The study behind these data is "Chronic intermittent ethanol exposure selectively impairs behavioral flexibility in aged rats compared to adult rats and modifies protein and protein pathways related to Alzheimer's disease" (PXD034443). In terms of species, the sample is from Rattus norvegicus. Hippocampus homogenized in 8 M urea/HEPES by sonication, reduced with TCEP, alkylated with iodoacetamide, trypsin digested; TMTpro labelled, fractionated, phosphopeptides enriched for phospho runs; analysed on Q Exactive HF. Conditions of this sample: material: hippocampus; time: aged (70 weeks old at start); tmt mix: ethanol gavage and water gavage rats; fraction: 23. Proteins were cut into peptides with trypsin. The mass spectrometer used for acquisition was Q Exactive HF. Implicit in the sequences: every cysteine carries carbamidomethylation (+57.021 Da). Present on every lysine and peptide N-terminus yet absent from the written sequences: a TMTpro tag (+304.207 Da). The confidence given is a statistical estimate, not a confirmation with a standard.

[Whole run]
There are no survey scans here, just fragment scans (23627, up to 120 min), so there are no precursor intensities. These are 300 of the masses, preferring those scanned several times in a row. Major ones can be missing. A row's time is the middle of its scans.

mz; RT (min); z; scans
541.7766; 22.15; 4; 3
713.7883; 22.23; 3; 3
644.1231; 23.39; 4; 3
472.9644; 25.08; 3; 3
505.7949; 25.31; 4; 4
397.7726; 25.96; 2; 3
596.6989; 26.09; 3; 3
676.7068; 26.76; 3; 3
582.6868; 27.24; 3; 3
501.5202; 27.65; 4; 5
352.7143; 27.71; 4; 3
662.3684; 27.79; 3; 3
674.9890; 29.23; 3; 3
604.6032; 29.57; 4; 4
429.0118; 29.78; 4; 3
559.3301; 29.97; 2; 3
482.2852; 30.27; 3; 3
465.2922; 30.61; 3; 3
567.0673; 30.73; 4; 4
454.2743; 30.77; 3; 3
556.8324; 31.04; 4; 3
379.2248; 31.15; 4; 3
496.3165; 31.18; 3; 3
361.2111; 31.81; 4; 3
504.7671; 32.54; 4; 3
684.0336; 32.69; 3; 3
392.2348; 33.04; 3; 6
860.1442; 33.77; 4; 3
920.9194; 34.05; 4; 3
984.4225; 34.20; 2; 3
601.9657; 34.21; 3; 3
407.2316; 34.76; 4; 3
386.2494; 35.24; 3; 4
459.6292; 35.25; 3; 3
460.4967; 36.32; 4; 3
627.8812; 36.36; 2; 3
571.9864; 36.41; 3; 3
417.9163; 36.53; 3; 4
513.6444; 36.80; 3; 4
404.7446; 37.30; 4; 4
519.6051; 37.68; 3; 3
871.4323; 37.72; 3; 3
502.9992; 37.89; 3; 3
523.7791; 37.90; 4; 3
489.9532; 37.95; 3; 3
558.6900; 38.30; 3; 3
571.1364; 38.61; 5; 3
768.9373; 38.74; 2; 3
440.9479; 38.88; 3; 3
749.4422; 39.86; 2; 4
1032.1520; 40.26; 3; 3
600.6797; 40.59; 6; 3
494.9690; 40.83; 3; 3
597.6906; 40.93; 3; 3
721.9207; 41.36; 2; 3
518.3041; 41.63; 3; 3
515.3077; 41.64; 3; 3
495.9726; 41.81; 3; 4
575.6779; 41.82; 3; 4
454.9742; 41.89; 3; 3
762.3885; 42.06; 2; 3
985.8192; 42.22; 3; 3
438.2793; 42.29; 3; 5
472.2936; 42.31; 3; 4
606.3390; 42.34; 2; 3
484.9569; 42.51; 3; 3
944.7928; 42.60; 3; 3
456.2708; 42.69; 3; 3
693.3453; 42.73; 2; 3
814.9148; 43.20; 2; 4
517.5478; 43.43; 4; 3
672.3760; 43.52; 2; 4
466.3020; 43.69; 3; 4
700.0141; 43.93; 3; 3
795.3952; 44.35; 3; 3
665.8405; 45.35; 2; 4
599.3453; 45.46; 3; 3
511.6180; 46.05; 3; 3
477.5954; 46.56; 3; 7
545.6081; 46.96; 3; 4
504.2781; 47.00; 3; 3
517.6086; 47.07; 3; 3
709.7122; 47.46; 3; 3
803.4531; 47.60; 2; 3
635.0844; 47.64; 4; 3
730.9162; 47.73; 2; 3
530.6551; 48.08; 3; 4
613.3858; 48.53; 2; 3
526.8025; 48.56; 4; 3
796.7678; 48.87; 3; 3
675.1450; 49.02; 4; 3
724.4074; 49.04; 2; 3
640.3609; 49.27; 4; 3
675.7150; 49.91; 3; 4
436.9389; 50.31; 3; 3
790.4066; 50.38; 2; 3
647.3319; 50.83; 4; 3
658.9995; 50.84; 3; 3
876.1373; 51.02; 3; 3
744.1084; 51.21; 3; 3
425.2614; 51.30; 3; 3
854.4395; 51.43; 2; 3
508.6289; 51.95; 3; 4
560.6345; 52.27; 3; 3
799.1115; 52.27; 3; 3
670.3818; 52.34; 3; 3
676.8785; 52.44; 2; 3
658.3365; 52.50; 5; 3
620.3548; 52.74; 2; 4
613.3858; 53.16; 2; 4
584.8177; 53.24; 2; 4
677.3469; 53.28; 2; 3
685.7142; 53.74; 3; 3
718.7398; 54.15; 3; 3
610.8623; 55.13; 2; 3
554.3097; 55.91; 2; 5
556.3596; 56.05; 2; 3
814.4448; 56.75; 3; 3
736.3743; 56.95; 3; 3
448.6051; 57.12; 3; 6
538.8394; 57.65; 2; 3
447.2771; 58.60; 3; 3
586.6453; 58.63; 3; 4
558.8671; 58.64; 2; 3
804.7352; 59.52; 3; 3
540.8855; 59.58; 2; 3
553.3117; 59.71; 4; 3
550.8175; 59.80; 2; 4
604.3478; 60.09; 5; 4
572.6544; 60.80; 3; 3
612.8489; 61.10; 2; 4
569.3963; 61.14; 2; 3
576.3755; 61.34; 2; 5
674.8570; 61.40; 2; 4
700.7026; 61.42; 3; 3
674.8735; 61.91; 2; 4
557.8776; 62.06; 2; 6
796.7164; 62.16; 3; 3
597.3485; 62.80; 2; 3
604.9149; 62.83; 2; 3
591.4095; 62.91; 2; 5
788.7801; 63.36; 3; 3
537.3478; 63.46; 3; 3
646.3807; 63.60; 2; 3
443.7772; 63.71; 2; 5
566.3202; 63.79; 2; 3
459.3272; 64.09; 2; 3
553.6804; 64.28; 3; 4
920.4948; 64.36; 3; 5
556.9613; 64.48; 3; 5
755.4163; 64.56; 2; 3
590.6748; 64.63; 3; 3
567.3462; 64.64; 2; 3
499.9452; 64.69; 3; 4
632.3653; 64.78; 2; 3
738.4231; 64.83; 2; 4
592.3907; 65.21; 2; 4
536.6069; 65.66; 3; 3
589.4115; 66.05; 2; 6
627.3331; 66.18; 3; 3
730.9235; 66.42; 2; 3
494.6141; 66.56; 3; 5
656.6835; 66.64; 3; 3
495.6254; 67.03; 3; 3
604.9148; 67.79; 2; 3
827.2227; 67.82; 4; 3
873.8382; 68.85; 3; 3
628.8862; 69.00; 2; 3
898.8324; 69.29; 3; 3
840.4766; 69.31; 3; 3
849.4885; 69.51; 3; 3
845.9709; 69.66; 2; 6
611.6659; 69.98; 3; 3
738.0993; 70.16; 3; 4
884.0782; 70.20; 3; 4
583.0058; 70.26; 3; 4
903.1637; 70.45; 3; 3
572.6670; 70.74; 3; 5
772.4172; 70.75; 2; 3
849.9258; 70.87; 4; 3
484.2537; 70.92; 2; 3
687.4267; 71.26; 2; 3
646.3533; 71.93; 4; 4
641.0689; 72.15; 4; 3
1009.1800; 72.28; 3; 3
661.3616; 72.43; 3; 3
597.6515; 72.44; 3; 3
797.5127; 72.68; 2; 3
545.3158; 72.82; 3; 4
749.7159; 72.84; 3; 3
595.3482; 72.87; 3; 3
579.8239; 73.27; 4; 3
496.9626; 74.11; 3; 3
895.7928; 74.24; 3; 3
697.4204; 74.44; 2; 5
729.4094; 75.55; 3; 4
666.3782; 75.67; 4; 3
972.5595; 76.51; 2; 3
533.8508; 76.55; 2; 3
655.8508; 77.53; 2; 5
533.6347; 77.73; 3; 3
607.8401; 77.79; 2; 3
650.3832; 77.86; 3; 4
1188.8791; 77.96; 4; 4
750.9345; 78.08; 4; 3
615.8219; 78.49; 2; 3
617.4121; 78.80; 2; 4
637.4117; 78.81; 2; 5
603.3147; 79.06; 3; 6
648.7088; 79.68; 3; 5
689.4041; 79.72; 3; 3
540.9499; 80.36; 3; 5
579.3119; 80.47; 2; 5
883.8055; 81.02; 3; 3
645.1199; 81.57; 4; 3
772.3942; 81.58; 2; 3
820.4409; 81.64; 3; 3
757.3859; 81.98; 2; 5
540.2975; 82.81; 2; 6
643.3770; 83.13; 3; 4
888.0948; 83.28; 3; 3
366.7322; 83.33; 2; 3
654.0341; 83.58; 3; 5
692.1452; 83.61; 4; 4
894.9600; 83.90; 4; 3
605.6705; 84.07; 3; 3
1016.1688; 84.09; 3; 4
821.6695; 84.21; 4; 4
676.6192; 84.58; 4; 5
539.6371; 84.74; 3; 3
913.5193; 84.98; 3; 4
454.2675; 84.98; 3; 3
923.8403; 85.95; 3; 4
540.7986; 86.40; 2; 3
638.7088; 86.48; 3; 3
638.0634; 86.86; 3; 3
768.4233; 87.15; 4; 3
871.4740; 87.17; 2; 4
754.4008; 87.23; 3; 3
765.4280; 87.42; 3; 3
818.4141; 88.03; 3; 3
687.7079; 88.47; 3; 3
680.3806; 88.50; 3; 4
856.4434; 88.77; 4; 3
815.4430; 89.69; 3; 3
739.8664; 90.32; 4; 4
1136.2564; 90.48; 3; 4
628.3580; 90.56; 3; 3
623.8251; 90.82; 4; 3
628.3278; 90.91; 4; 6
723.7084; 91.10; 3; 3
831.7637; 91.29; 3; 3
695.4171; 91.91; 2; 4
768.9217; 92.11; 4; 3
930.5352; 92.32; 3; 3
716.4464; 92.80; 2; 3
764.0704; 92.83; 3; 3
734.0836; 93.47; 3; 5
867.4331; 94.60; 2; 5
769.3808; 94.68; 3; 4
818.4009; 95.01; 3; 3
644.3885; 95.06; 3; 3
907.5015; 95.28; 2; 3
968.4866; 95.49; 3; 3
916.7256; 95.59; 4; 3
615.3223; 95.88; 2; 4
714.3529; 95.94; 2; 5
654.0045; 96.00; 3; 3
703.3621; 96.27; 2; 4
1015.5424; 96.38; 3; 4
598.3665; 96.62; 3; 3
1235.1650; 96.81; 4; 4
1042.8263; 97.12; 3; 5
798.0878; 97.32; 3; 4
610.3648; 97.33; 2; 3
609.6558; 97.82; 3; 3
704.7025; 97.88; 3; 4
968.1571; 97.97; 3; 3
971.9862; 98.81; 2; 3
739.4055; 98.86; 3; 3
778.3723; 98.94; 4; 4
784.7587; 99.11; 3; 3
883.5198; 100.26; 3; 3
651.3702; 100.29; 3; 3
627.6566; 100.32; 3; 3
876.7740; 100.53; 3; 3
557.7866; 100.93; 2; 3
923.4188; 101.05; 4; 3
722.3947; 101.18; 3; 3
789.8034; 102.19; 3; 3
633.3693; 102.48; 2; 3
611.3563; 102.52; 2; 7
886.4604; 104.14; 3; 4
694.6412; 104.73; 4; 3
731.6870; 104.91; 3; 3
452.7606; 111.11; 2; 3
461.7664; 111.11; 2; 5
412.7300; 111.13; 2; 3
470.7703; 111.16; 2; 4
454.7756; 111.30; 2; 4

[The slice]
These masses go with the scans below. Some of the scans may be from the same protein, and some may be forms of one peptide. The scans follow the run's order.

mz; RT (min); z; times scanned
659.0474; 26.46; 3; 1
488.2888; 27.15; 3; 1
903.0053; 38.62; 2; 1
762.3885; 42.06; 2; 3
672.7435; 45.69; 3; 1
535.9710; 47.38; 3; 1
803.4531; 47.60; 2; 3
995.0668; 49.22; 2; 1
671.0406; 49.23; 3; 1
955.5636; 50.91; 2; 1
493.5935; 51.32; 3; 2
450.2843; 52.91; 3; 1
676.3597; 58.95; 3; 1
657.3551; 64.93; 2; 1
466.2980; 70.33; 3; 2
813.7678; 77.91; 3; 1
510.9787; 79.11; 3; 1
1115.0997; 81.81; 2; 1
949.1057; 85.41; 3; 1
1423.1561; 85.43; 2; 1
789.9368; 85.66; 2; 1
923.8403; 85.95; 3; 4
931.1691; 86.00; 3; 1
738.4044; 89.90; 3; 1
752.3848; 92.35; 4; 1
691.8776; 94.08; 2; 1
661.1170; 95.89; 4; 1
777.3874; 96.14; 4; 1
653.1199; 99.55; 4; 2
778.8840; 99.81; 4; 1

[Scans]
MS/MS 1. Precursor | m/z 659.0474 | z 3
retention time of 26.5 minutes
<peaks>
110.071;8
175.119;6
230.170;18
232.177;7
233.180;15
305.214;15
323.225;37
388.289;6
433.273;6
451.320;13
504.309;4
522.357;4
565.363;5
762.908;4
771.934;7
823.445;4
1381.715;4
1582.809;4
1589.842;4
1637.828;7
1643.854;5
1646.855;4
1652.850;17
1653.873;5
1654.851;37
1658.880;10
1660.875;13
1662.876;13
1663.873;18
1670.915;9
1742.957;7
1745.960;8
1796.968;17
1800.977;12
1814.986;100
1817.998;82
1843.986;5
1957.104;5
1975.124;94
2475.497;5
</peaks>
Top candidate: QASKEEENK, probability 90%
Identified fragments:
| m/z | ion |
|---|---|
| 305.214 | cleaved tag |
| 433.273 | b1+ |
| 451.320 | y1+ |
| 504.309 | b2+ |
| 565.363 | y2+ |
| 762.908 | b8++ |
| 771.934 | y8++ |
| 823.445 | y4+ |
| 1975.124 | parent+ |

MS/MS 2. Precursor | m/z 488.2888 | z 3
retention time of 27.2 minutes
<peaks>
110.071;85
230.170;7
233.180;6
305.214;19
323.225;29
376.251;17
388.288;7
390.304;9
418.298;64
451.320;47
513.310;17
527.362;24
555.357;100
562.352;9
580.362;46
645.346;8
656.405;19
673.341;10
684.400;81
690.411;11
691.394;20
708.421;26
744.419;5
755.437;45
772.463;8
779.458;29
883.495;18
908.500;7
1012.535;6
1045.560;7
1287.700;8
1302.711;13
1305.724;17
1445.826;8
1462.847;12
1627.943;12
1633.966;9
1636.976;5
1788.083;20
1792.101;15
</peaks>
Top candidate: LHEAQEK, probability 99%
Identified fragments:
| m/z | ion |
|---|---|
| 110.071 | immonium H |
| 305.214 | cleaved tag |
| 390.304 | a1+ |
| 418.298 | b1+ |
| 451.320 | y1+ |
| 527.362 | a2+ |
| 555.357 | b2+ |
| 562.352 | y2-H2O+ |
| 580.362 | y2+ |
| 656.405 | a3+ |
| 684.400 | b3+ |
| 690.411 | y3-H2O+ |
| 691.394 | y3-NH3+ |
| 708.421 | y3+ |
| 755.437 | b4+ |
| 779.458 | y4+ |
| 883.495 | b5+ |
| 908.500 | y5+ |
| 1012.535 | b6+ |
| 1045.560 | y6+ |
| 1462.847 | parent+ |

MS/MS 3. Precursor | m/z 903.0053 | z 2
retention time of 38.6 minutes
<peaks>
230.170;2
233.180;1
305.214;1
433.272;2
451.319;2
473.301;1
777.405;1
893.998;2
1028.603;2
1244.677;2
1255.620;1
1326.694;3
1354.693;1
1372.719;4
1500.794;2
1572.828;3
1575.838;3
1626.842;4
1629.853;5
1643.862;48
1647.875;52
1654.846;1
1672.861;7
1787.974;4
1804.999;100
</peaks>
Top candidate: no reliable match

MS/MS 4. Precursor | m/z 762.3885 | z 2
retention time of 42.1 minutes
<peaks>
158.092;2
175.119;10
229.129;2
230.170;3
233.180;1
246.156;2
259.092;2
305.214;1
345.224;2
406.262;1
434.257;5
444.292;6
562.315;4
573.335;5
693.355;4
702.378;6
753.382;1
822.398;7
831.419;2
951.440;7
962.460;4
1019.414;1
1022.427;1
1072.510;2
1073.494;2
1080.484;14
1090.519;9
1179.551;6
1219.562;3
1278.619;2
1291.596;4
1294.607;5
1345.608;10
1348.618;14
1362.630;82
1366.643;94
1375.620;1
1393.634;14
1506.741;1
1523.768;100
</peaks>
Top candidate: EQMEEEVVAR, probability 99%
Identified fragments:
| m/z | ion |
|---|---|
| 158.092 | y1-NH3+ |
| 175.119 | y1+ |
| 229.129 | y2-NH3+ |
| 246.156 | y2+ |
| 305.214 | cleaved tag |
| 345.224 | y3+ |
| 406.262 | a1+ |
| 434.257 | b1+ |
| 444.292 | y4+ |
| 562.315 | b2+ |
| 573.335 | y5+ |
| 693.355 | b3+ |
| 702.378 | y6+ |
| 753.382 | parent-H2O++ |
| 822.398 | b4+ |
| 831.419 | y7+ |
| 951.440 | b5+ |
| 962.460 | y8+ |
| 1072.510 | y9-H2O+ |
| 1073.494 | y9-NH3+ |
| 1080.484 | b6+ |
| 1090.519 | y9+ |
| 1179.551 | b7+ |
| 1278.619 | b8+ |
| 1523.768 | parent+ |

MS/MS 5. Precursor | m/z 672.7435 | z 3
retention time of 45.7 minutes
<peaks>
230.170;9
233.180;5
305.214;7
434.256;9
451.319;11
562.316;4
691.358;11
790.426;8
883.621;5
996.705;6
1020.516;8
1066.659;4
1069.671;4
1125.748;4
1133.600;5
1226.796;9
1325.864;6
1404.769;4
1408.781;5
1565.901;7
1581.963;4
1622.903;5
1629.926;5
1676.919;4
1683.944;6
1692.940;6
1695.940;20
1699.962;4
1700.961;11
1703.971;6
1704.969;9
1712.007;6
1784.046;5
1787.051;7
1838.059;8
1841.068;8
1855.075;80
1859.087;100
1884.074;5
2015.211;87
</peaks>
Top candidate: EQEVTELKK, probability 99%
Identified fragments:
| m/z | ion |
|---|---|
| 305.214 | cleaved tag |
| 434.256 | b1+ |
| 451.319 | y1+ |
| 562.316 | b2+ |
| 691.358 | b3+ |
| 790.426 | b4+ |
| 883.621 | y2+ |
| 996.705 | y3+ |
| 1020.516 | b6+ |
| 1125.748 | y4+ |
| 1133.600 | b7+ |
| 1226.796 | y5+ |
| 1325.864 | y6+ |
| 1565.901 | b8+ |

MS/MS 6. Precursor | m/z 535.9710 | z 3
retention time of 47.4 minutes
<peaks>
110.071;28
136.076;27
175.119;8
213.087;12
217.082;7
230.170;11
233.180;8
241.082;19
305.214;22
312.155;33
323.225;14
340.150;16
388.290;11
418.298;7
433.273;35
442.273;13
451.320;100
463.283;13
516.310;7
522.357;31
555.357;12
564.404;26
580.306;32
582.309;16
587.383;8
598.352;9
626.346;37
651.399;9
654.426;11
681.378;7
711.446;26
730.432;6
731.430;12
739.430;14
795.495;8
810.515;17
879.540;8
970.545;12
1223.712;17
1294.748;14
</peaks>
Top candidate: GTYLTN[Deamidated]EAK, probability 95%
Identified fragments:
| m/z | ion |
|---|---|
| 136.076 | immonium Y |
| 305.214 | cleaved tag |
| 451.320 | y1+ |
| 463.283 | b2+ |
| 522.357 | y2+ |
| 598.352 | a3+ |
| 626.346 | b3+ |
| 651.399 | y3+ |
| 739.430 | b4+ |

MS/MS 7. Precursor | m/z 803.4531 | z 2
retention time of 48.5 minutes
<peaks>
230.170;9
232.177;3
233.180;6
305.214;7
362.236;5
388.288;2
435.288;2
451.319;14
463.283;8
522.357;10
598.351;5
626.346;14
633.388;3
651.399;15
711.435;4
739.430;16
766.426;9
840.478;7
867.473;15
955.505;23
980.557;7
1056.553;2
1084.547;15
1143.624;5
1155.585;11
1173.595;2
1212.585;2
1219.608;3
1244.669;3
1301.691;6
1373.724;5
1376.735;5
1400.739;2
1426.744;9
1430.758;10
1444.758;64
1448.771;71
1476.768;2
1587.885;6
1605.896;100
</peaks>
The same neutral mass as scan 6, in a different charge state. The peaks in common include that scan's b2+, b3+, b4+, y1+, y2+ and y3+.
Top candidate: GTYLTN[Deamidated]EAK, probability 99%
Identified fragments:
| m/z | ion |
|---|---|
| 305.214 | cleaved tag |
| 362.236 | b1+ |
| 435.288 | a2+ |
| 451.319 | y1+ |
| 463.283 | b2+ |
| 522.357 | y2+ |
| 598.351 | a3+ |
| 626.346 | b3+ |
| 633.388 | y3-H2O+ |
| 651.399 | y3+ |
| 711.435 | a4+ |
| 739.430 | b4+ |
| 766.426 | y4+ |
| 840.478 | b5+ |
| 867.473 | y5+ |
| 955.505 | b6+ |
| 980.557 | y6+ |
| 1056.553 | a7+ |
| 1084.547 | b7+ |
| 1143.624 | y7+ |
| 1155.585 | b8+ |
| 1244.669 | y8+ |
| 1605.896 | parent+ |

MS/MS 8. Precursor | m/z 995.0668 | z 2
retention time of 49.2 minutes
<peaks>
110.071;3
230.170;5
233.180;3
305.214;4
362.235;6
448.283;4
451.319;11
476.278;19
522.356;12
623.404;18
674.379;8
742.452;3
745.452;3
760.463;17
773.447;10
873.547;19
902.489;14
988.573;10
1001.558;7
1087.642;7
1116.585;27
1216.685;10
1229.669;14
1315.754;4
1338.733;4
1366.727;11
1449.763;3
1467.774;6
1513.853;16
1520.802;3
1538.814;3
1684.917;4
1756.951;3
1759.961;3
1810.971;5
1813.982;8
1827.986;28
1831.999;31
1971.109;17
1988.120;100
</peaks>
Top candidate: GNPTVEVDLHTAK, probability 99%
Identified fragments:
| m/z | ion |
|---|---|
| 110.071 | immonium H |
| 305.214 | cleaved tag |
| 362.235 | b1+ |
| 448.283 | a2+ |
| 451.319 | y1+ |
| 476.278 | b2+ |
| 522.356 | y2+ |
| 623.404 | y3+ |
| 674.379 | b4+ |
| 742.452 | y4-H2O+ |
| 745.452 | a5+ |
| 760.463 | y4+ |
| 773.447 | b5+ |
| 873.547 | y5+ |
| 902.489 | b6+ |
| 988.573 | y6+ |
| 1001.558 | b7+ |
| 1087.642 | y7+ |
| 1116.585 | b8+ |
| 1216.685 | y8+ |
| 1229.669 | b9+ |
| 1315.754 | y9+ |
| 1338.733 | a10+ |
| 1366.727 | b10+ |
| 1449.763 | b11-H2O+ |
| 1467.774 | b11+ |
| 1513.853 | y11+ |
| 1520.802 | b12-H2O+ |
| 1538.814 | b12+ |

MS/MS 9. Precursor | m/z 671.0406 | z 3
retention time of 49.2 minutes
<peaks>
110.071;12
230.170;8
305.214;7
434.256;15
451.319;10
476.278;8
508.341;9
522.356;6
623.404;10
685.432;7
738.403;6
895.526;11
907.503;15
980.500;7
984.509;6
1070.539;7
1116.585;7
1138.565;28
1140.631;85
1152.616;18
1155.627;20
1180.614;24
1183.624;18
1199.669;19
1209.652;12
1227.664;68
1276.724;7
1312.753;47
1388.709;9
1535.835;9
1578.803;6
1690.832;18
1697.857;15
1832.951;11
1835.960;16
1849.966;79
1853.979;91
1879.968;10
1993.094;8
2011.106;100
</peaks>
Top candidate: GNPTVEVDLHTAK and a sodium ion in place of a proton (+21.982 Da), position not fixed by the fragments, probability 40%
Identified fragments:
| m/z | ion |
|---|---|
| 110.071 | immonium H |
| 305.214 | cleaved tag |
| 451.319 | y1+ |
| 476.278 | b2+ |
| 522.356 | y2+ |
| 623.404 | y3+ |
| 1138.565 | b8+ |
| 1388.709 | b10+ |
| 1535.835 | y11+ |
| 2011.106 | parent+ |

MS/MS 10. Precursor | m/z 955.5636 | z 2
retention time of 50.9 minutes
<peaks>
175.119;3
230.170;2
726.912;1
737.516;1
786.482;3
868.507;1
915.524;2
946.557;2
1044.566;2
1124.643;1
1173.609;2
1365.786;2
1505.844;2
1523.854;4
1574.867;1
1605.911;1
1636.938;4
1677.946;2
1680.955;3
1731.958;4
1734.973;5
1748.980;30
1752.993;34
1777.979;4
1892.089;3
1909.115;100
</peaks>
Top candidate: KEEELQSALVR, probability 90%
Identified fragments:
| m/z | ion |
|---|---|
| 175.119 | y1+ |
| 726.912 | b7++ |
| 737.516 | b1+ |
| 786.482 | y7+ |
| 868.507 | b10++ |
| 915.524 | y8+ |
| 946.557 | parent-H2O++ |
| 1044.566 | y9+ |
| 1124.643 | b4+ |
| 1173.609 | y10+ |
| 1365.786 | b6+ |
| 1505.844 | b8-H2O+ |
| 1523.854 | b8+ |
| 1636.938 | b9+ |

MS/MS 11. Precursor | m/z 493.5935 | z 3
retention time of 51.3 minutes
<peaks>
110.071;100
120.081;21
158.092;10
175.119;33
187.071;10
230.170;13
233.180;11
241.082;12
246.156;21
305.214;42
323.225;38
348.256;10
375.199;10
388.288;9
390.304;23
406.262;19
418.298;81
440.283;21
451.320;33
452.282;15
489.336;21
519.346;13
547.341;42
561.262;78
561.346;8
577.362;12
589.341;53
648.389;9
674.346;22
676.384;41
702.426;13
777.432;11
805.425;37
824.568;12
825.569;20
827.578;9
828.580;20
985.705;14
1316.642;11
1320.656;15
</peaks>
Top candidate: IEEELGEEAR, probability 99%
Identified fragments:
| m/z | ion |
|---|---|
| 158.092 | y1-NH3+ |
| 175.119 | y1+ |
| 187.071 | GE internal |
| 246.156 | y2+ |
| 305.214 | cleaved tag |
| 375.199 | y3+ |
| 390.304 | a1+ |
| 418.298 | b1+ |
| 519.346 | a2+ |
| 547.341 | b2+ |
| 561.262 | y5+ |
| 648.389 | a3+ |
| 674.346 | y6+ |
| 676.384 | b3+ |
| 777.432 | a4+ |
| 805.425 | b4+ |

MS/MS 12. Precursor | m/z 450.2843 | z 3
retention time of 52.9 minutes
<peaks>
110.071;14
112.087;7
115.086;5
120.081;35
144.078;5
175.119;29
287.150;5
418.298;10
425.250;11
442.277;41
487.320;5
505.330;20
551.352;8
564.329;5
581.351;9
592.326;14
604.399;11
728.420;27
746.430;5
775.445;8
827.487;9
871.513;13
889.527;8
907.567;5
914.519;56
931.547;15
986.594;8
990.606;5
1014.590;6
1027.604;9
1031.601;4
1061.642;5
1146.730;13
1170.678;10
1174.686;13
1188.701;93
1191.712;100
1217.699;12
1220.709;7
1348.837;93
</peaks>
Top candidate: ISVFRPGLR, probability 99%
Identified fragments:
| m/z | ion |
|---|---|
| 112.087 | immonium R-NH3 |
| 120.081 | immonium F |
| 175.119 | y1+ |
| 418.298 | b1+ |
| 425.250 | y4-NH3+ |
| 442.277 | y4+ |
| 487.320 | b2-H2O+ |
| 505.330 | b2+ |
| 581.351 | y5-NH3+ |
| 604.399 | b3+ |
| 728.420 | y6-NH3+ |
| 827.487 | y7-NH3+ |
| 907.567 | b5+ |
| 914.519 | y8-NH3+ |
| 931.547 | y8+ |
| 1061.642 | b7+ |
| 1348.837 | parent+ |

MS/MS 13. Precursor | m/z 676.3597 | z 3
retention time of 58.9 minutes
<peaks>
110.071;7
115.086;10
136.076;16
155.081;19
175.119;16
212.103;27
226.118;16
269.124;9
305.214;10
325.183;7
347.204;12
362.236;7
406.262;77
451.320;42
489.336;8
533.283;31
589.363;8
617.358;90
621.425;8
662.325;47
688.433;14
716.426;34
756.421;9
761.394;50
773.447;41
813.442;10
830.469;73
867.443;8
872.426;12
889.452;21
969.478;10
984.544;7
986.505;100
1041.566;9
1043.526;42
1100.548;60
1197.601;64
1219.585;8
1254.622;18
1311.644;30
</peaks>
Top candidate: TPNVGGPGGPQVEWTAR, probability 99%
Identified fragments:
| m/z | ion |
|---|---|
| 155.081 | GP internal |
| 175.119 | y1+ |
| 212.103 | PN internal |
| 226.118 | PQ internal |
| 269.124 | GGPG internal |
| 305.214 | cleaved tag |
| 347.204 | y3+ |
| 406.262 | b1+ |
| 533.283 | y4+ |
| 589.363 | a3+ |
| 617.358 | b3+ |
| 662.325 | y5+ |
| 688.433 | a4+ |
| 716.426 | b4+ |
| 756.421 | b5-NH3+ |
| 761.394 | y6+ |
| 773.447 | b5+ |
| 813.442 | b6-NH3+ |
| 830.469 | b6+ |
| 872.426 | y7-NH3+ |
| 889.452 | y7+ |
| 969.478 | y8-NH3+ |
| 984.544 | b8+ |
| 986.505 | y8+ |
| 1041.566 | b9+ |
| 1043.526 | y9+ |
| 1100.548 | y10+ |
| 1197.601 | y11+ |
| 1254.622 | y12+ |
| 1311.644 | y13+ |

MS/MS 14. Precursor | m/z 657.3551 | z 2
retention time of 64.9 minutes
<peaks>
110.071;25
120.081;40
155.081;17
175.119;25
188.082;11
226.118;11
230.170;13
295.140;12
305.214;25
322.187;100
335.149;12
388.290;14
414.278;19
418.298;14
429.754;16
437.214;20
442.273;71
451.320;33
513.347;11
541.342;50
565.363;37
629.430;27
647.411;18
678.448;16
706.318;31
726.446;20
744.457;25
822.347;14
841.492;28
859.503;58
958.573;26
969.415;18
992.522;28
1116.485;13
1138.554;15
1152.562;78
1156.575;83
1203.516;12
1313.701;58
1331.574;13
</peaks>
Top candidate: GSLSLDDFR, probability 90%
Identified fragments:
| m/z | ion |
|---|---|
| 120.081 | immonium F |
| 175.119 | y1+ |
| 305.214 | cleaved tag |
| 322.187 | y2+ |
| 437.214 | y3+ |
| 744.457 | b5-H2O+ |
| 992.522 | b7+ |
| 1313.701 | parent+ |

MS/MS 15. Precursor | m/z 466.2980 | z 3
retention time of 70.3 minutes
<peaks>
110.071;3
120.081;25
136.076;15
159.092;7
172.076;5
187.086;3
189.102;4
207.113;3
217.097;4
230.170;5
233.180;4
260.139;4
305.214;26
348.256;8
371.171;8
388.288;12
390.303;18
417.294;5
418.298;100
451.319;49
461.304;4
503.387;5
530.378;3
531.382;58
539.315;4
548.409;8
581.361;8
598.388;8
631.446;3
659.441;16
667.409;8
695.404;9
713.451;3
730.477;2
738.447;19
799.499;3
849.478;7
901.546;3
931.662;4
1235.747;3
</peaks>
Top candidate: LLQAS[Dehydrated]FK, probability 90%
Identified fragments:
| m/z | ion |
|---|---|
| 120.081 | immonium F |
| 189.102 | S[Dehydrated]F-CO internal |
| 217.097 | S[Dehydrated]F internal |
| 305.214 | cleaved tag |
| 390.303 | a1+ |
| 418.298 | b1+ |
| 451.319 | y1+ |
| 503.387 | a2+ |
| 531.382 | b2+ |
| 581.361 | y2-NH3+ |
| 598.388 | y2+ |
| 631.446 | a3+ |
| 659.441 | b3+ |
| 667.409 | y3+ |
| 713.451 | b4-NH3+ |
| 730.477 | b4+ |
| 738.447 | y4+ |
| 799.499 | b5+ |
| 849.478 | y5-NH3+ |

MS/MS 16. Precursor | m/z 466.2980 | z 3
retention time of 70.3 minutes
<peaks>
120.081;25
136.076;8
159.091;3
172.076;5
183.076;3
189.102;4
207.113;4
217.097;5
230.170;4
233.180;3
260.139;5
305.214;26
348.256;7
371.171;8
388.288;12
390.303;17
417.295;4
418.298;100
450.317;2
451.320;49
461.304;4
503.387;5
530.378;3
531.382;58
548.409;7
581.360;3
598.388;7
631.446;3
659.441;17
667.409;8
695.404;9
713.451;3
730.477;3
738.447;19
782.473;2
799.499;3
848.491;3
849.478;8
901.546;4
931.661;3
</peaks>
Same precursor as scan 15 and at about the same time. Shared peaks include scan 15's b2+, b3+, b4+, b5+, y1+, y2+, y3+ and y4+.
Top candidate: LLQAS[Dehydrated]FK, probability 90%
Identified fragments:
| m/z | ion |
|---|---|
| 120.081 | immonium F |
| 189.102 | S[Dehydrated]F-CO internal |
| 217.097 | S[Dehydrated]F internal |
| 305.214 | cleaved tag |
| 390.303 | a1+ |
| 418.298 | b1+ |
| 451.320 | y1+ |
| 503.387 | a2+ |
| 531.382 | b2+ |
| 581.360 | y2-NH3+ |
| 598.388 | y2+ |
| 631.446 | a3+ |
| 659.441 | b3+ |
| 667.409 | y3+ |
| 713.451 | b4-NH3+ |
| 730.477 | b4+ |
| 738.447 | y4+ |
| 782.473 | b5-NH3+ |
| 799.499 | b5+ |
| 848.491 | y5-H2O+ |
| 849.478 | y5-NH3+ |

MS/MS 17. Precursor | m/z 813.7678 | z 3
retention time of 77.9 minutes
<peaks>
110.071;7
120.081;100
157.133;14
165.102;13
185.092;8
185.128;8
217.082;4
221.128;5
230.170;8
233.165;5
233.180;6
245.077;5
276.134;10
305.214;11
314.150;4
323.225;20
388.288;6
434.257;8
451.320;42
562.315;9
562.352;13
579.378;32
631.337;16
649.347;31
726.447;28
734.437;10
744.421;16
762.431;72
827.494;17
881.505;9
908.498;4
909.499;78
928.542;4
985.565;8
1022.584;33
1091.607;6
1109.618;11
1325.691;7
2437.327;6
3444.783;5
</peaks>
Top candidate: EQSLFLSTDEGTTFQK, probability 99%
Identified fragments:
| m/z | ion |
|---|---|
| 120.081 | immonium F |
| 217.082 | TD internal |
| 245.077 | DE internal |
| 276.134 | FQ internal |
| 305.214 | cleaved tag |
| 434.257 | b1+ |
| 451.320 | y1+ |
| 562.315 | b2+ |
| 562.352 | y2-NH3+ |
| 579.378 | y2+ |
| 631.337 | b3-H2O+ |
| 649.347 | b3+ |
| 726.447 | y3+ |
| 734.437 | a4+ |
| 744.421 | b4-H2O+ |
| 762.431 | b4+ |
| 827.494 | y4+ |
| 881.505 | a5+ |
| 909.499 | b5+ |
| 928.542 | y5+ |
| 985.565 | y6+ |
| 1022.584 | b6+ |
| 1091.607 | b7-H2O+ |
| 1109.618 | b7+ |
| 1325.691 | b9+ |

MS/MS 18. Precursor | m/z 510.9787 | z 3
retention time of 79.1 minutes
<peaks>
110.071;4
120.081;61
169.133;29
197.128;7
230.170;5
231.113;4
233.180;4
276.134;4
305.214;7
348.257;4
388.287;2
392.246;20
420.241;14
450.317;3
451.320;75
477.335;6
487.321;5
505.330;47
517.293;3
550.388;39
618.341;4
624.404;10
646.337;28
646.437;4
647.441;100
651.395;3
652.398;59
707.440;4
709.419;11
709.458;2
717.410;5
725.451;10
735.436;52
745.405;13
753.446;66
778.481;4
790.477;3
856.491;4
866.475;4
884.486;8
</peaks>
Top candidate: SLFTMPVK, probability 99%
Identified fragments:
| m/z | ion |
|---|---|
| 120.081 | immonium F |
| 169.133 | PV-CO internal |
| 197.128 | PV internal |
| 305.214 | cleaved tag |
| 392.246 | b1+ |
| 451.320 | y1+ |
| 477.335 | a2+ |
| 487.321 | b2-H2O+ |
| 505.330 | b2+ |
| 550.388 | y2+ |
| 624.404 | a3+ |
| 647.441 | y3+ |
| 652.398 | b3+ |
| 725.451 | a4+ |
| 735.436 | b4-H2O+ |
| 753.446 | b4+ |
| 778.481 | y4+ |
| 856.491 | a5+ |
| 866.475 | b5-H2O+ |
| 884.486 | b5+ |

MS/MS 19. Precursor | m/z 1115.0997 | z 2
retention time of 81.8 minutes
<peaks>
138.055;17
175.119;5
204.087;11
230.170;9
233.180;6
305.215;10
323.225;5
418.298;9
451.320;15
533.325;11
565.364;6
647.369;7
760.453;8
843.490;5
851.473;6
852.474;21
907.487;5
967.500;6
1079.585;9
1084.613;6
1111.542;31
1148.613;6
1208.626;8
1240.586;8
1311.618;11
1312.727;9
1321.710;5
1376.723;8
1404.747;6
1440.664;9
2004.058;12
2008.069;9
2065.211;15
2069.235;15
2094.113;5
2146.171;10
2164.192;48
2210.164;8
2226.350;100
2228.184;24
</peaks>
Top candidate: LDNLM[Oxidation]LELDGTENK, probability 99%
Identified fragments:
| m/z | ion |
|---|---|
| 305.215 | cleaved tag |
| 418.298 | b1+ |
| 451.320 | y1+ |
| 533.325 | b2+ |
| 565.364 | y2+ |
| 647.369 | b3+ |
| 760.453 | b4+ |
| 843.490 | b5-CH4SO+ |
| 852.474 | y5+ |
| 907.487 | b5+ |
| 967.500 | y6+ |

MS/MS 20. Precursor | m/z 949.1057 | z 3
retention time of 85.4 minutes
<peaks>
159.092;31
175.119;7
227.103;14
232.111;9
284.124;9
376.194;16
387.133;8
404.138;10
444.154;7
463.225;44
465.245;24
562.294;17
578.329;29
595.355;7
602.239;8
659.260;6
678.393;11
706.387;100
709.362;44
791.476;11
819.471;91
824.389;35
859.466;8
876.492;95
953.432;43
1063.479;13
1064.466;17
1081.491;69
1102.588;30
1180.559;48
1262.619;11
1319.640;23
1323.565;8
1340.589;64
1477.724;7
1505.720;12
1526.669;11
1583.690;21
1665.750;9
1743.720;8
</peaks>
Top candidate: CLQLGPECGWCVQEDFVSGGSR, probability 99%
Identified fragments:
| m/z | ion |
|---|---|
| 159.092 | immonium W |
| 175.119 | y1+ |
| 227.103 | PE internal |
| 284.124 | GPE internal |
| 376.194 | y4+ |
| 387.133 | PEC internal |
| 404.138 | CGW internal |
| 444.154 | GPEC internal |
| 463.225 | y5+ |
| 465.245 | b1+ |
| 562.294 | y6+ |
| 578.329 | b2+ |
| 678.393 | a3+ |
| 706.387 | b3+ |
| 709.362 | y7+ |
| 791.476 | a4+ |
| 819.471 | b4+ |
| 824.389 | y8+ |
| 859.466 | b5-NH3+ |
| 876.492 | b5+ |
| 953.432 | y9+ |
| 1063.479 | y10-H2O+ |
| 1064.466 | y10-NH3+ |
| 1081.491 | y10+ |
| 1102.588 | b7+ |
| 1180.559 | y11+ |
| 1262.619 | b8+ |
| 1319.640 | b9+ |
| 1323.565 | y12-NH3+ |
| 1340.589 | y12+ |
| 1477.724 | a10+ |
| 1505.720 | b10+ |
| 1526.669 | y13+ |
| 1583.690 | y14+ |
| 1665.750 | b11+ |
| 1743.720 | y15+ |

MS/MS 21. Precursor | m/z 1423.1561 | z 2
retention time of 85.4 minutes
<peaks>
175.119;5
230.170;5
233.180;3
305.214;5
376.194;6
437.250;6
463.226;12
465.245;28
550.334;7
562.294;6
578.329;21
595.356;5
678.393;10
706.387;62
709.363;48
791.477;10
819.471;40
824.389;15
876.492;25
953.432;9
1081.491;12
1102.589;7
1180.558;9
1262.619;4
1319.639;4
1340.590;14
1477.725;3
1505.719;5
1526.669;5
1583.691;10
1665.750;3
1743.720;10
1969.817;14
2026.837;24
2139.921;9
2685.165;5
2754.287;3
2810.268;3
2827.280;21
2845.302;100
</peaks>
Same neutral mass as scan 20, at another charge and at about the same time. Recurring here: scan 20's y8+, y9+, y10+, y11+, y12+, y13+, y14+ and y15+.
Top candidate: CLQLGPECGWCVQEDFVSGGSR, probability 99%
Identified fragments:
| m/z | ion |
|---|---|
| 175.119 | y1+ |
| 305.214 | cleaved tag |
| 376.194 | y4+ |
| 437.250 | a1+ |
| 463.226 | y5+ |
| 465.245 | b1+ |
| 550.334 | a2+ |
| 562.294 | y6+ |
| 578.329 | b2+ |
| 678.393 | a3+ |
| 706.387 | b3+ |
| 709.363 | y7+ |
| 791.477 | a4+ |
| 819.471 | b4+ |
| 824.389 | y8+ |
| 876.492 | b5+ |
| 953.432 | y9+ |
| 1081.491 | y10+ |
| 1102.589 | b7+ |
| 1180.558 | y11+ |
| 1262.619 | b8+ |
| 1319.639 | b9+ |
| 1340.590 | y12+ |
| 1477.725 | a10+ |
| 1505.719 | b10+ |
| 1526.669 | y13+ |
| 1583.691 | y14+ |
| 1665.750 | b11+ |
| 1743.720 | y15+ |
| 1969.817 | y17+ |
| 2026.837 | y18+ |
| 2139.921 | y19+ |
| 2845.302 | parent+ |

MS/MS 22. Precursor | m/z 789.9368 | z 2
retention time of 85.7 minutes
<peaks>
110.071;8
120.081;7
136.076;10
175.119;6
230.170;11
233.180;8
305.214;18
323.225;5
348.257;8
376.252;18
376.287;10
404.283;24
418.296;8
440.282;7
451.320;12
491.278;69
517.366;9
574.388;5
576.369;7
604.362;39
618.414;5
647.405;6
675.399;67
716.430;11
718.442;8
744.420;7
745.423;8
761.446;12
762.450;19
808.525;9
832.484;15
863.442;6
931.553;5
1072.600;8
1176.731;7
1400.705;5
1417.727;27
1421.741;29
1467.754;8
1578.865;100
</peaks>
Top candidate: SDIQDLLESVR, probability 90%
Identified fragments:
| m/z | ion |
|---|---|
| 175.119 | y1+ |
| 305.214 | cleaved tag |
| 716.430 | y6+ |
| 863.442 | b5+ |
| 1072.600 | y9+ |
| 1578.865 | parent+ |

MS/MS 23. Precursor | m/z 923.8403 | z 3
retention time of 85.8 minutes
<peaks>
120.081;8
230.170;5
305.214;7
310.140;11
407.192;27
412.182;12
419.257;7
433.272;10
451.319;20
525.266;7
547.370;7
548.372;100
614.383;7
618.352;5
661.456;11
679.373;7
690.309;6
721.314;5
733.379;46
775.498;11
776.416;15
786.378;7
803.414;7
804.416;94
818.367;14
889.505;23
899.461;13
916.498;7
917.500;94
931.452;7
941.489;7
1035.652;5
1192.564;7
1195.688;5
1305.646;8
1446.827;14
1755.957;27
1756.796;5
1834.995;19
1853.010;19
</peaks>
Top candidate: QGQDAIPPPDPGEQIFNLPK, probability 99%
Identified fragments:
| m/z | ion |
|---|---|
| 120.081 | immonium F |
| 305.214 | cleaved tag |
| 310.140 | PPD internal |
| 407.192 | PPPD internal |
| 412.182 | PGEQ internal |
| 433.272 | b1+ |
| 451.319 | y1+ |
| 525.266 | PGEQI internal |
| 548.372 | y2+ |
| 618.352 | b3+ |
| 661.456 | y3+ |
| 733.379 | b4+ |
| 775.498 | y4+ |
| 776.416 | a5+ |
| 804.416 | b5+ |
| 889.505 | a6+ |
| 917.500 | b6+ |
| 1035.652 | y6+ |
| 1446.827 | y10+ |
| 1755.957 | y13+ |
| 1834.995 | y14-H2O+ |
| 1853.010 | y14+ |

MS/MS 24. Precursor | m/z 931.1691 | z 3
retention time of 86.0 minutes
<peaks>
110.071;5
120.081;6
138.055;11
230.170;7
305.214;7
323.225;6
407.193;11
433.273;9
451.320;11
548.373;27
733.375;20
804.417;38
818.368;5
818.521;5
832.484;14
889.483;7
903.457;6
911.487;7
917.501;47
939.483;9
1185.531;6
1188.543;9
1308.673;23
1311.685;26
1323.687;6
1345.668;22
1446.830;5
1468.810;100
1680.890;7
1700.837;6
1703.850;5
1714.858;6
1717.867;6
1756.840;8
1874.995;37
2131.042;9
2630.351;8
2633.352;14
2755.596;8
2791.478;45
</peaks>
Compared with scan 23, this peptide measures about 21.99 Da heavier. The peaks in common include that scan's b1+, b4+, b5+, b6+, y1+ and y2+. Moved by the same mass: scan 23's y10+ to 1468.810, y14+ to 1874.995.
Top candidate: QGQDAIPPPDPGEQIFNLPK plus a sodium ion in place of a proton (+21.982 Da), site not determined, probability 90%
Identified fragments:
| m/z | ion |
|---|---|
| 120.081 | immonium F |
| 305.214 | cleaved tag |
| 407.193 | PPPD internal |
| 433.273 | b1+ |
| 451.320 | y1+ |
| 548.373 | y2+ |
| 733.375 | b4+ |
| 804.417 | b5+ |
| 889.483 | y13++ |
| 917.501 | b6+ |
| 1323.687 | b10+ |
| 1468.810 | y10+ |
| 1680.890 | y12+ |
| 1756.840 | b14+ |
| 1874.995 | y14+ |
| 2131.042 | b17+ |
| 2791.478 | parent+ |

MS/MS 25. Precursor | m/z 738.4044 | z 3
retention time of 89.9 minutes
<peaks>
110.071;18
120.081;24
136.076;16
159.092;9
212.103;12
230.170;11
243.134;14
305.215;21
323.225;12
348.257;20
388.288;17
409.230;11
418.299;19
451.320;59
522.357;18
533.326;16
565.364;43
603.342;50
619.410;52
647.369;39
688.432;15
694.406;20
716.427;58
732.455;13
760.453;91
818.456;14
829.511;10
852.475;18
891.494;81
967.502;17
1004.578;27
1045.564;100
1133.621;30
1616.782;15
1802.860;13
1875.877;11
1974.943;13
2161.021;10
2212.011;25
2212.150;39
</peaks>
Compared with scan 19, the neutral mass is about 15.99 Da lighter. The peaks in common include scan 19's b1+, b2+, b3+, b4+, y1+, y2+, y5+ and y6+. Moved by the same mass: scan 19's b5+ to 891.494.
Top candidate: LDNLMLELDGTENK, probability 99%
Identified fragments:
| m/z | ion |
|---|---|
| 243.134 | LE internal |
| 305.215 | cleaved tag |
| 418.299 | b1+ |
| 451.320 | y1+ |
| 533.326 | b2+ |
| 565.364 | y2+ |
| 647.369 | b3+ |
| 694.406 | y3+ |
| 732.455 | a4+ |
| 760.453 | b4+ |
| 852.475 | y5+ |
| 891.494 | b5+ |
| 967.502 | y6+ |
| 1004.578 | b6+ |
| 1133.621 | b7+ |

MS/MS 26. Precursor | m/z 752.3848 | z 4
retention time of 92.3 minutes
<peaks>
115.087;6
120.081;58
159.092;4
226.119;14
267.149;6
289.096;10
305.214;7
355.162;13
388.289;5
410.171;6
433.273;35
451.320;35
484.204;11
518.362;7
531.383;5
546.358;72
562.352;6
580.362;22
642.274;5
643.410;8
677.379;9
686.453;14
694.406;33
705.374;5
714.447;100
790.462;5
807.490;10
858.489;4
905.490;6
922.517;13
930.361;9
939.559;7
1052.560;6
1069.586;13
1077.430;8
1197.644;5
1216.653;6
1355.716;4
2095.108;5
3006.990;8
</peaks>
Top candidate: QIPAPQEESACQFFFDLNEK, probability 99%
Identified fragments:
| m/z | ion |
|---|---|
| 120.081 | immonium F |
| 226.119 | PQ internal |
| 289.096 | CQ internal |
| 305.214 | cleaved tag |
| 355.162 | PQE internal |
| 410.171 | FFD internal |
| 433.273 | b1+ |
| 451.320 | y1+ |
| 484.204 | PQEE internal |
| 518.362 | a2+ |
| 546.358 | b2+ |
| 562.352 | y2-H2O+ |
| 580.362 | y2+ |
| 642.274 | PQEESA internal |
| 643.410 | b3+ |
| 677.379 | y3-NH3+ |
| 686.453 | a4+ |
| 694.406 | y3+ |
| 714.447 | b4+ |
| 790.462 | y4-NH3+ |
| 807.490 | y4+ |
| 905.490 | y5-NH3+ |
| 922.517 | y5+ |
| 939.559 | b6+ |
| 1052.560 | y6-NH3+ |
| 1069.586 | y6+ |
| 1197.644 | b8+ |
| 1216.653 | y7+ |
| 1355.716 | b10+ |

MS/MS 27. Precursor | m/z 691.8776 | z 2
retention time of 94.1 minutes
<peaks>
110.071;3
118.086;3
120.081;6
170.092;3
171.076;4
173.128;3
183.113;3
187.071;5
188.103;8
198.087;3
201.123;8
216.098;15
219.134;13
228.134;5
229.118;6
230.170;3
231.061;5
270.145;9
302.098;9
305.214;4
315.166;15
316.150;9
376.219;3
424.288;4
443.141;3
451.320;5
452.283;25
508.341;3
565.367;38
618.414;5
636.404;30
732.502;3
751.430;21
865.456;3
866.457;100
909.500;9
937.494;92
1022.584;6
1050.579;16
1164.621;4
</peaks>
Top candidate: FLADDALNTV, probability 99%
Identified fragments:
| m/z | ion |
|---|---|
| 118.086 | y1+ |
| 120.081 | immonium F |
| 187.071 | AD internal |
| 188.103 | NT-CO internal |
| 198.087 | NT-H2O internal |
| 201.123 | y2-H2O+ |
| 216.098 | NT internal |
| 219.134 | y2+ |
| 228.134 | LN internal |
| 231.061 | DD internal |
| 302.098 | ADD internal |
| 305.214 | cleaved tag |
| 315.166 | y3-H2O+ |
| 316.150 | y3-NH3+ |
| 424.288 | a1+ |
| 452.283 | b1+ |
| 565.367 | b2+ |
| 636.404 | b3+ |
| 751.430 | b4+ |
| 866.457 | b5+ |
| 909.500 | a6+ |
| 937.494 | b6+ |
| 1022.584 | a7+ |
| 1050.579 | b7+ |
| 1164.621 | b8+ |

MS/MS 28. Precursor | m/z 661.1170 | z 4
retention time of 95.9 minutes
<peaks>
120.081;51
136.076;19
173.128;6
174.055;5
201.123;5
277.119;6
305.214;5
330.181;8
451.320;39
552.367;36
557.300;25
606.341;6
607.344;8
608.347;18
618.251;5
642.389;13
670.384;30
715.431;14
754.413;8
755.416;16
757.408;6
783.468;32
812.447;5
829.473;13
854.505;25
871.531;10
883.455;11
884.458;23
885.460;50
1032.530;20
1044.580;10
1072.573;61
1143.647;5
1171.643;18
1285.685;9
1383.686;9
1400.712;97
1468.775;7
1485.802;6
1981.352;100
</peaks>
Top candidate: HDIIAW[Dioxidation]VNDIVSLNYTK, probability 90%
Identified fragments:
| m/z | ion |
|---|---|
| 136.076 | immonium Y |
| 173.128 | SL-CO internal |
| 201.123 | SL internal |
| 305.214 | cleaved tag |
| 451.320 | y1+ |
| 552.367 | y2+ |
| 557.300 | b2+ |
| 642.389 | a3+ |
| 670.384 | b3+ |
| 715.431 | y3+ |
| 757.408 | b10++ |
| 783.468 | b4+ |
| 812.447 | y4-NH3+ |
| 829.473 | y4+ |
| 854.505 | b5+ |
| 1044.580 | a6+ |
| 1072.573 | b6+ |
| 1143.647 | a7+ |
| 1171.643 | b7+ |
| 1285.685 | b8+ |
| 1383.686 | b9-NH3+ |
| 1400.712 | b9+ |

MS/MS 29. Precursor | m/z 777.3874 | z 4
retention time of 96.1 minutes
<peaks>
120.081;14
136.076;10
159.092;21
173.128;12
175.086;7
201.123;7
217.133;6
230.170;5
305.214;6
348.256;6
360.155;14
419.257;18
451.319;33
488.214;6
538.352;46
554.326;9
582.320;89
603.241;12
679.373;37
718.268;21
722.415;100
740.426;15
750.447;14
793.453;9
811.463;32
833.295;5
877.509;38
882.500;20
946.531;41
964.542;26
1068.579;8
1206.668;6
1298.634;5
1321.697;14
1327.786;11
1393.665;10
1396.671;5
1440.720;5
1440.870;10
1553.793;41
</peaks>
Top candidate: NYPVVSIEDPFDQDDWAAW[Oxidation]SK, probability 90%
Identified fragments:
| m/z | ion |
|---|---|
| 120.081 | immonium F |
| 136.076 | immonium Y |
| 159.092 | immonium W |
| 173.128 | SI-CO internal |
| 201.123 | SI internal |
| 305.214 | cleaved tag |
| 360.155 | DPF internal |
| 419.257 | b1+ |
| 451.319 | y1+ |
| 488.214 | PFDQ internal |
| 538.352 | y2+ |
| 554.326 | a2+ |
| 582.320 | b2+ |
| 603.241 | PFDQD internal |
| 679.373 | b3+ |
| 718.268 | PFDQDD internal |
| 722.415 | y3-H2O+ |
| 740.426 | y3+ |
| 793.453 | y4-H2O+ |
| 811.463 | y4+ |
| 877.509 | b5+ |
| 882.500 | y5+ |
| 946.531 | b6-H2O+ |
| 964.542 | b6+ |
| 1068.579 | y6+ |
| 1206.668 | b8+ |
| 1298.634 | y8+ |
| 1321.697 | b9+ |

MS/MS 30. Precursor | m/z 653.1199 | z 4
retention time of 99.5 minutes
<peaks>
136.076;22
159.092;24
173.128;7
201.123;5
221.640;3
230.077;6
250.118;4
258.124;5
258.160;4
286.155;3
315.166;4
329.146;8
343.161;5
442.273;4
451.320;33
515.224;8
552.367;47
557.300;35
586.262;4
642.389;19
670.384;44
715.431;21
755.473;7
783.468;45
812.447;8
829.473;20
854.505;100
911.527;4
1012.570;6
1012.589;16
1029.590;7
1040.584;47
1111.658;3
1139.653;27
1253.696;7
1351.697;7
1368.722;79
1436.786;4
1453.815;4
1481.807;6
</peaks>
Relative to scan 28, the neutral mass is about 31.99 Da lighter. Recurring here: that scan's b2+, b3+, b4+, b5+, y1+, y2+, y3+ and y4+. Shifted by that mass: that scan's b6+ to 1040.584, b7+ to 1139.653, b8+ to 1253.696, b9+ to 1368.722.
Top candidate: HDIIAWVNDIVSLNYTK, probability 99%
Identified fragments:
| m/z | ion |
|---|---|
| 136.076 | immonium Y |
| 159.092 | immonium W |
| 173.128 | SL-CO internal |
| 201.123 | SL internal |
| 221.640 | b1++ |
| 230.077 | ND internal |
| 258.124 | AW internal |
| 258.160 | WV-CO internal |
| 286.155 | WV internal |
| 315.166 | SLN internal |
| 329.146 | VND internal |
| 343.161 | NDI internal |
| 442.273 | b1+ |
| 451.320 | y1+ |
| 515.224 | WVND internal |
| 552.367 | y2+ |
| 557.300 | b2+ |
| 642.389 | a3+ |
| 670.384 | b3+ |
| 715.431 | y3+ |
| 755.473 | a4+ |
| 783.468 | b4+ |
| 812.447 | y4-NH3+ |
| 829.473 | y4+ |
| 854.505 | b5+ |
| 1012.570 | y6-NH3+ |
| 1012.589 | a6+ |
| 1029.590 | y6+ |
| 1040.584 | b6+ |
| 1111.658 | a7+ |
| 1139.653 | b7+ |
| 1253.696 | b8+ |
| 1351.697 | b9-NH3+ |
| 1368.722 | b9+ |
| 1453.815 | a10+ |
| 1481.807 | b10+ |

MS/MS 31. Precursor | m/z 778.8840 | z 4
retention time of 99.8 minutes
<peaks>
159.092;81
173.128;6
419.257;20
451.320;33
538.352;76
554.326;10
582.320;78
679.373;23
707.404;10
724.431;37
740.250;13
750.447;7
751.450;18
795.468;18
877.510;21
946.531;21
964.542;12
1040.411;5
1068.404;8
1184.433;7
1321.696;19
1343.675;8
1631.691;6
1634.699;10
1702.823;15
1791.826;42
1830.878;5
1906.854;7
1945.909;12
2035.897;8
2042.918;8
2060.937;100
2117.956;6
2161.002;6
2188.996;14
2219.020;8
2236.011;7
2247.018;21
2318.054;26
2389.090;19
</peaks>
Relative to scan 29, the neutral mass is about 5.99 Da heavier. Recurring here: that scan's b1+, b2+, b3+, b5+, b6+, b9+, y1+ and y2+.
Top candidate: NYPVVSIEDPFDQDDWAAWSK with a sodium ion in place of a proton (+21.982 Da) (unlocalised), probability 90%
Identified fragments:
| m/z | ion |
|---|---|
| 159.092 | immonium W |
| 419.257 | b1+ |
| 451.320 | y1+ |
| 538.352 | y2+ |
| 554.326 | a2+ |
| 582.320 | b2+ |
| 679.373 | b3+ |
| 707.404 | y3-NH3+ |
| 724.431 | y3+ |
| 740.250 | PFD[Cation:Na]QDD internal |
| 795.468 | y4+ |
| 877.510 | b5+ |
| 946.531 | b6-H2O+ |
| 964.542 | b6+ |
| 1321.696 | b9+ |
| 1702.823 | b12+ |
| 1791.826 | y12+ |
| 1830.878 | b13+ |
| 1906.854 | y13+ |
| 1945.909 | b14+ |
| 2035.897 | y14+ |
| 2042.918 | b15-H2O+ |
| 2060.937 | b15+ |
| 2219.020 | a16+ |
| 2236.011 | y16+ |
| 2247.018 | b16+ |
| 2318.054 | b17+ |
| 2389.090 | b18+ |

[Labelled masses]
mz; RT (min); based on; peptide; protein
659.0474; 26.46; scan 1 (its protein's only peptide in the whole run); QASKEEENK; Rnf168 (rests on one peptide)
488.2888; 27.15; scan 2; LHEAQEK; Specc1l
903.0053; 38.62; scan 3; not assigned; -
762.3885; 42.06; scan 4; EQMEEEVVAR; Myh14
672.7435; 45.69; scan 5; EQEVTELKK; Myh14
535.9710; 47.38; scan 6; GTYLTN[Deamidated]EAK; Cadm2
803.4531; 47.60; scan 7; GTYLTN[Deamidated]EAK; Cadm2
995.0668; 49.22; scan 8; GNPTVEVDLHTAK; Eno2 (or a close relative)
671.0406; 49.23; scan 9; GNPTVEVDLHTAK with a sodium ion in place of a proton (+21.982 Da); the site is not settled (only a guess); Eno2 (or a close relative), if the peptide is right
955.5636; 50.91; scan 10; KEEELQSALVR; Myh14
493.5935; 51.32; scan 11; IEEELGEEAR; Eno2
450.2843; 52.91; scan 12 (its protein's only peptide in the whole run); ISVFRPGLR; Ssbp1 (rests on one peptide)
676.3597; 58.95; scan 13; TPNVGGPGGPQVEWTAR; Myh14
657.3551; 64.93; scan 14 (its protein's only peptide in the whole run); GSLSLDDFR; Snx14 (rests on one peptide)
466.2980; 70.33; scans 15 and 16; LLQAS[Dehydrated]FK; Mapre2
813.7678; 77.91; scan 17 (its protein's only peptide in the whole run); EQSLFLSTDEGTTFQK; Sorcs2 (rests on one peptide)
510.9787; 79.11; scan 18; SLFTMPVK; Cadm2
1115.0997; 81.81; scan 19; LDNLM[Oxidation]LELDGTENK; Eno2
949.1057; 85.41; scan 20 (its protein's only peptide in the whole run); CLQLGPECGWCVQEDFVSGGSR; Itgb8 (rests on one peptide)
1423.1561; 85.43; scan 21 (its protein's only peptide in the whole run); CLQLGPECGWCVQEDFVSGGSR; Itgb8 (rests on one peptide)
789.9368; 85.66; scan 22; SDIQDLLESVR; Specc1l
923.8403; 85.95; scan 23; QGQDAIPPPDPGEQIFNLPK; Mapre2
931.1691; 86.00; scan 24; QGQDAIPPPDPGEQIFNLPK, carrying a sodium ion in place of a proton (+21.982 Da) at an undetermined site; Mapre2
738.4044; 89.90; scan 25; LDNLMLELDGTENK; Eno2
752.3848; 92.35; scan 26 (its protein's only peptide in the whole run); QIPAPQEESACQFFFDLNEK; Cwf19l1 (rests on one peptide)
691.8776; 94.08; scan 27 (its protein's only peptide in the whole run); FLADDALNTV; Ddr1 (rests on one peptide)
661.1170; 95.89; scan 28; HDIIAW[Dioxidation]VNDIVSLNYTK; Mapre2
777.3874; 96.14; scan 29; NYPVVSIEDPFDQDDWAAW[Oxidation]SK; Eno2
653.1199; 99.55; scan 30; HDIIAWVNDIVSLNYTK; Mapre2
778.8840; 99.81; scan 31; NYPVVSIEDPFDQDDWAAWSK with a sodium ion in place of a proton (+21.982 Da); the site is not settled; Eno2

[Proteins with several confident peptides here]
- Scans 2 and 22: 2 peptides of Cytospin-A (Specc1l, Q2KN99). These scans cover residues 604-614 and 779-785 of its 1118 residues.
- Scans 4, 5, 10 and 13: 4 peptides of Myosin heavy chain 14 (Myh14, A0A8I6A9A3). These scans cover residues 33-49, 1150-1160, 1235-1243 and 1412-1421 of its 2041 residues.
- Scans 6, 7 and 18: 2 peptides of Cell adhesion molecule 2 (Cadm2, Q1WIM2). These scans cover residues 105-112 and 397-405 of its 435 residues.
- Scans 8, 11, 19, 25, 29 and 31: 4 peptides of Gamma-enolase (Eno2, P07323). These scans cover residues 16-28, 90-103, 286-306 and 413-422 of its 434 residues. 1 of the peptides could also come from a close relative. Scan 9 may belong here too.
- Scans 15, 16, 23, 24, 28 and 30: 3 peptides of Microtubule-associated protein RP/EB family member 2 (Mapre2, Q3B8Q0). These scans cover residues 60-76, 119-125 and 173-192 of its 326 residues.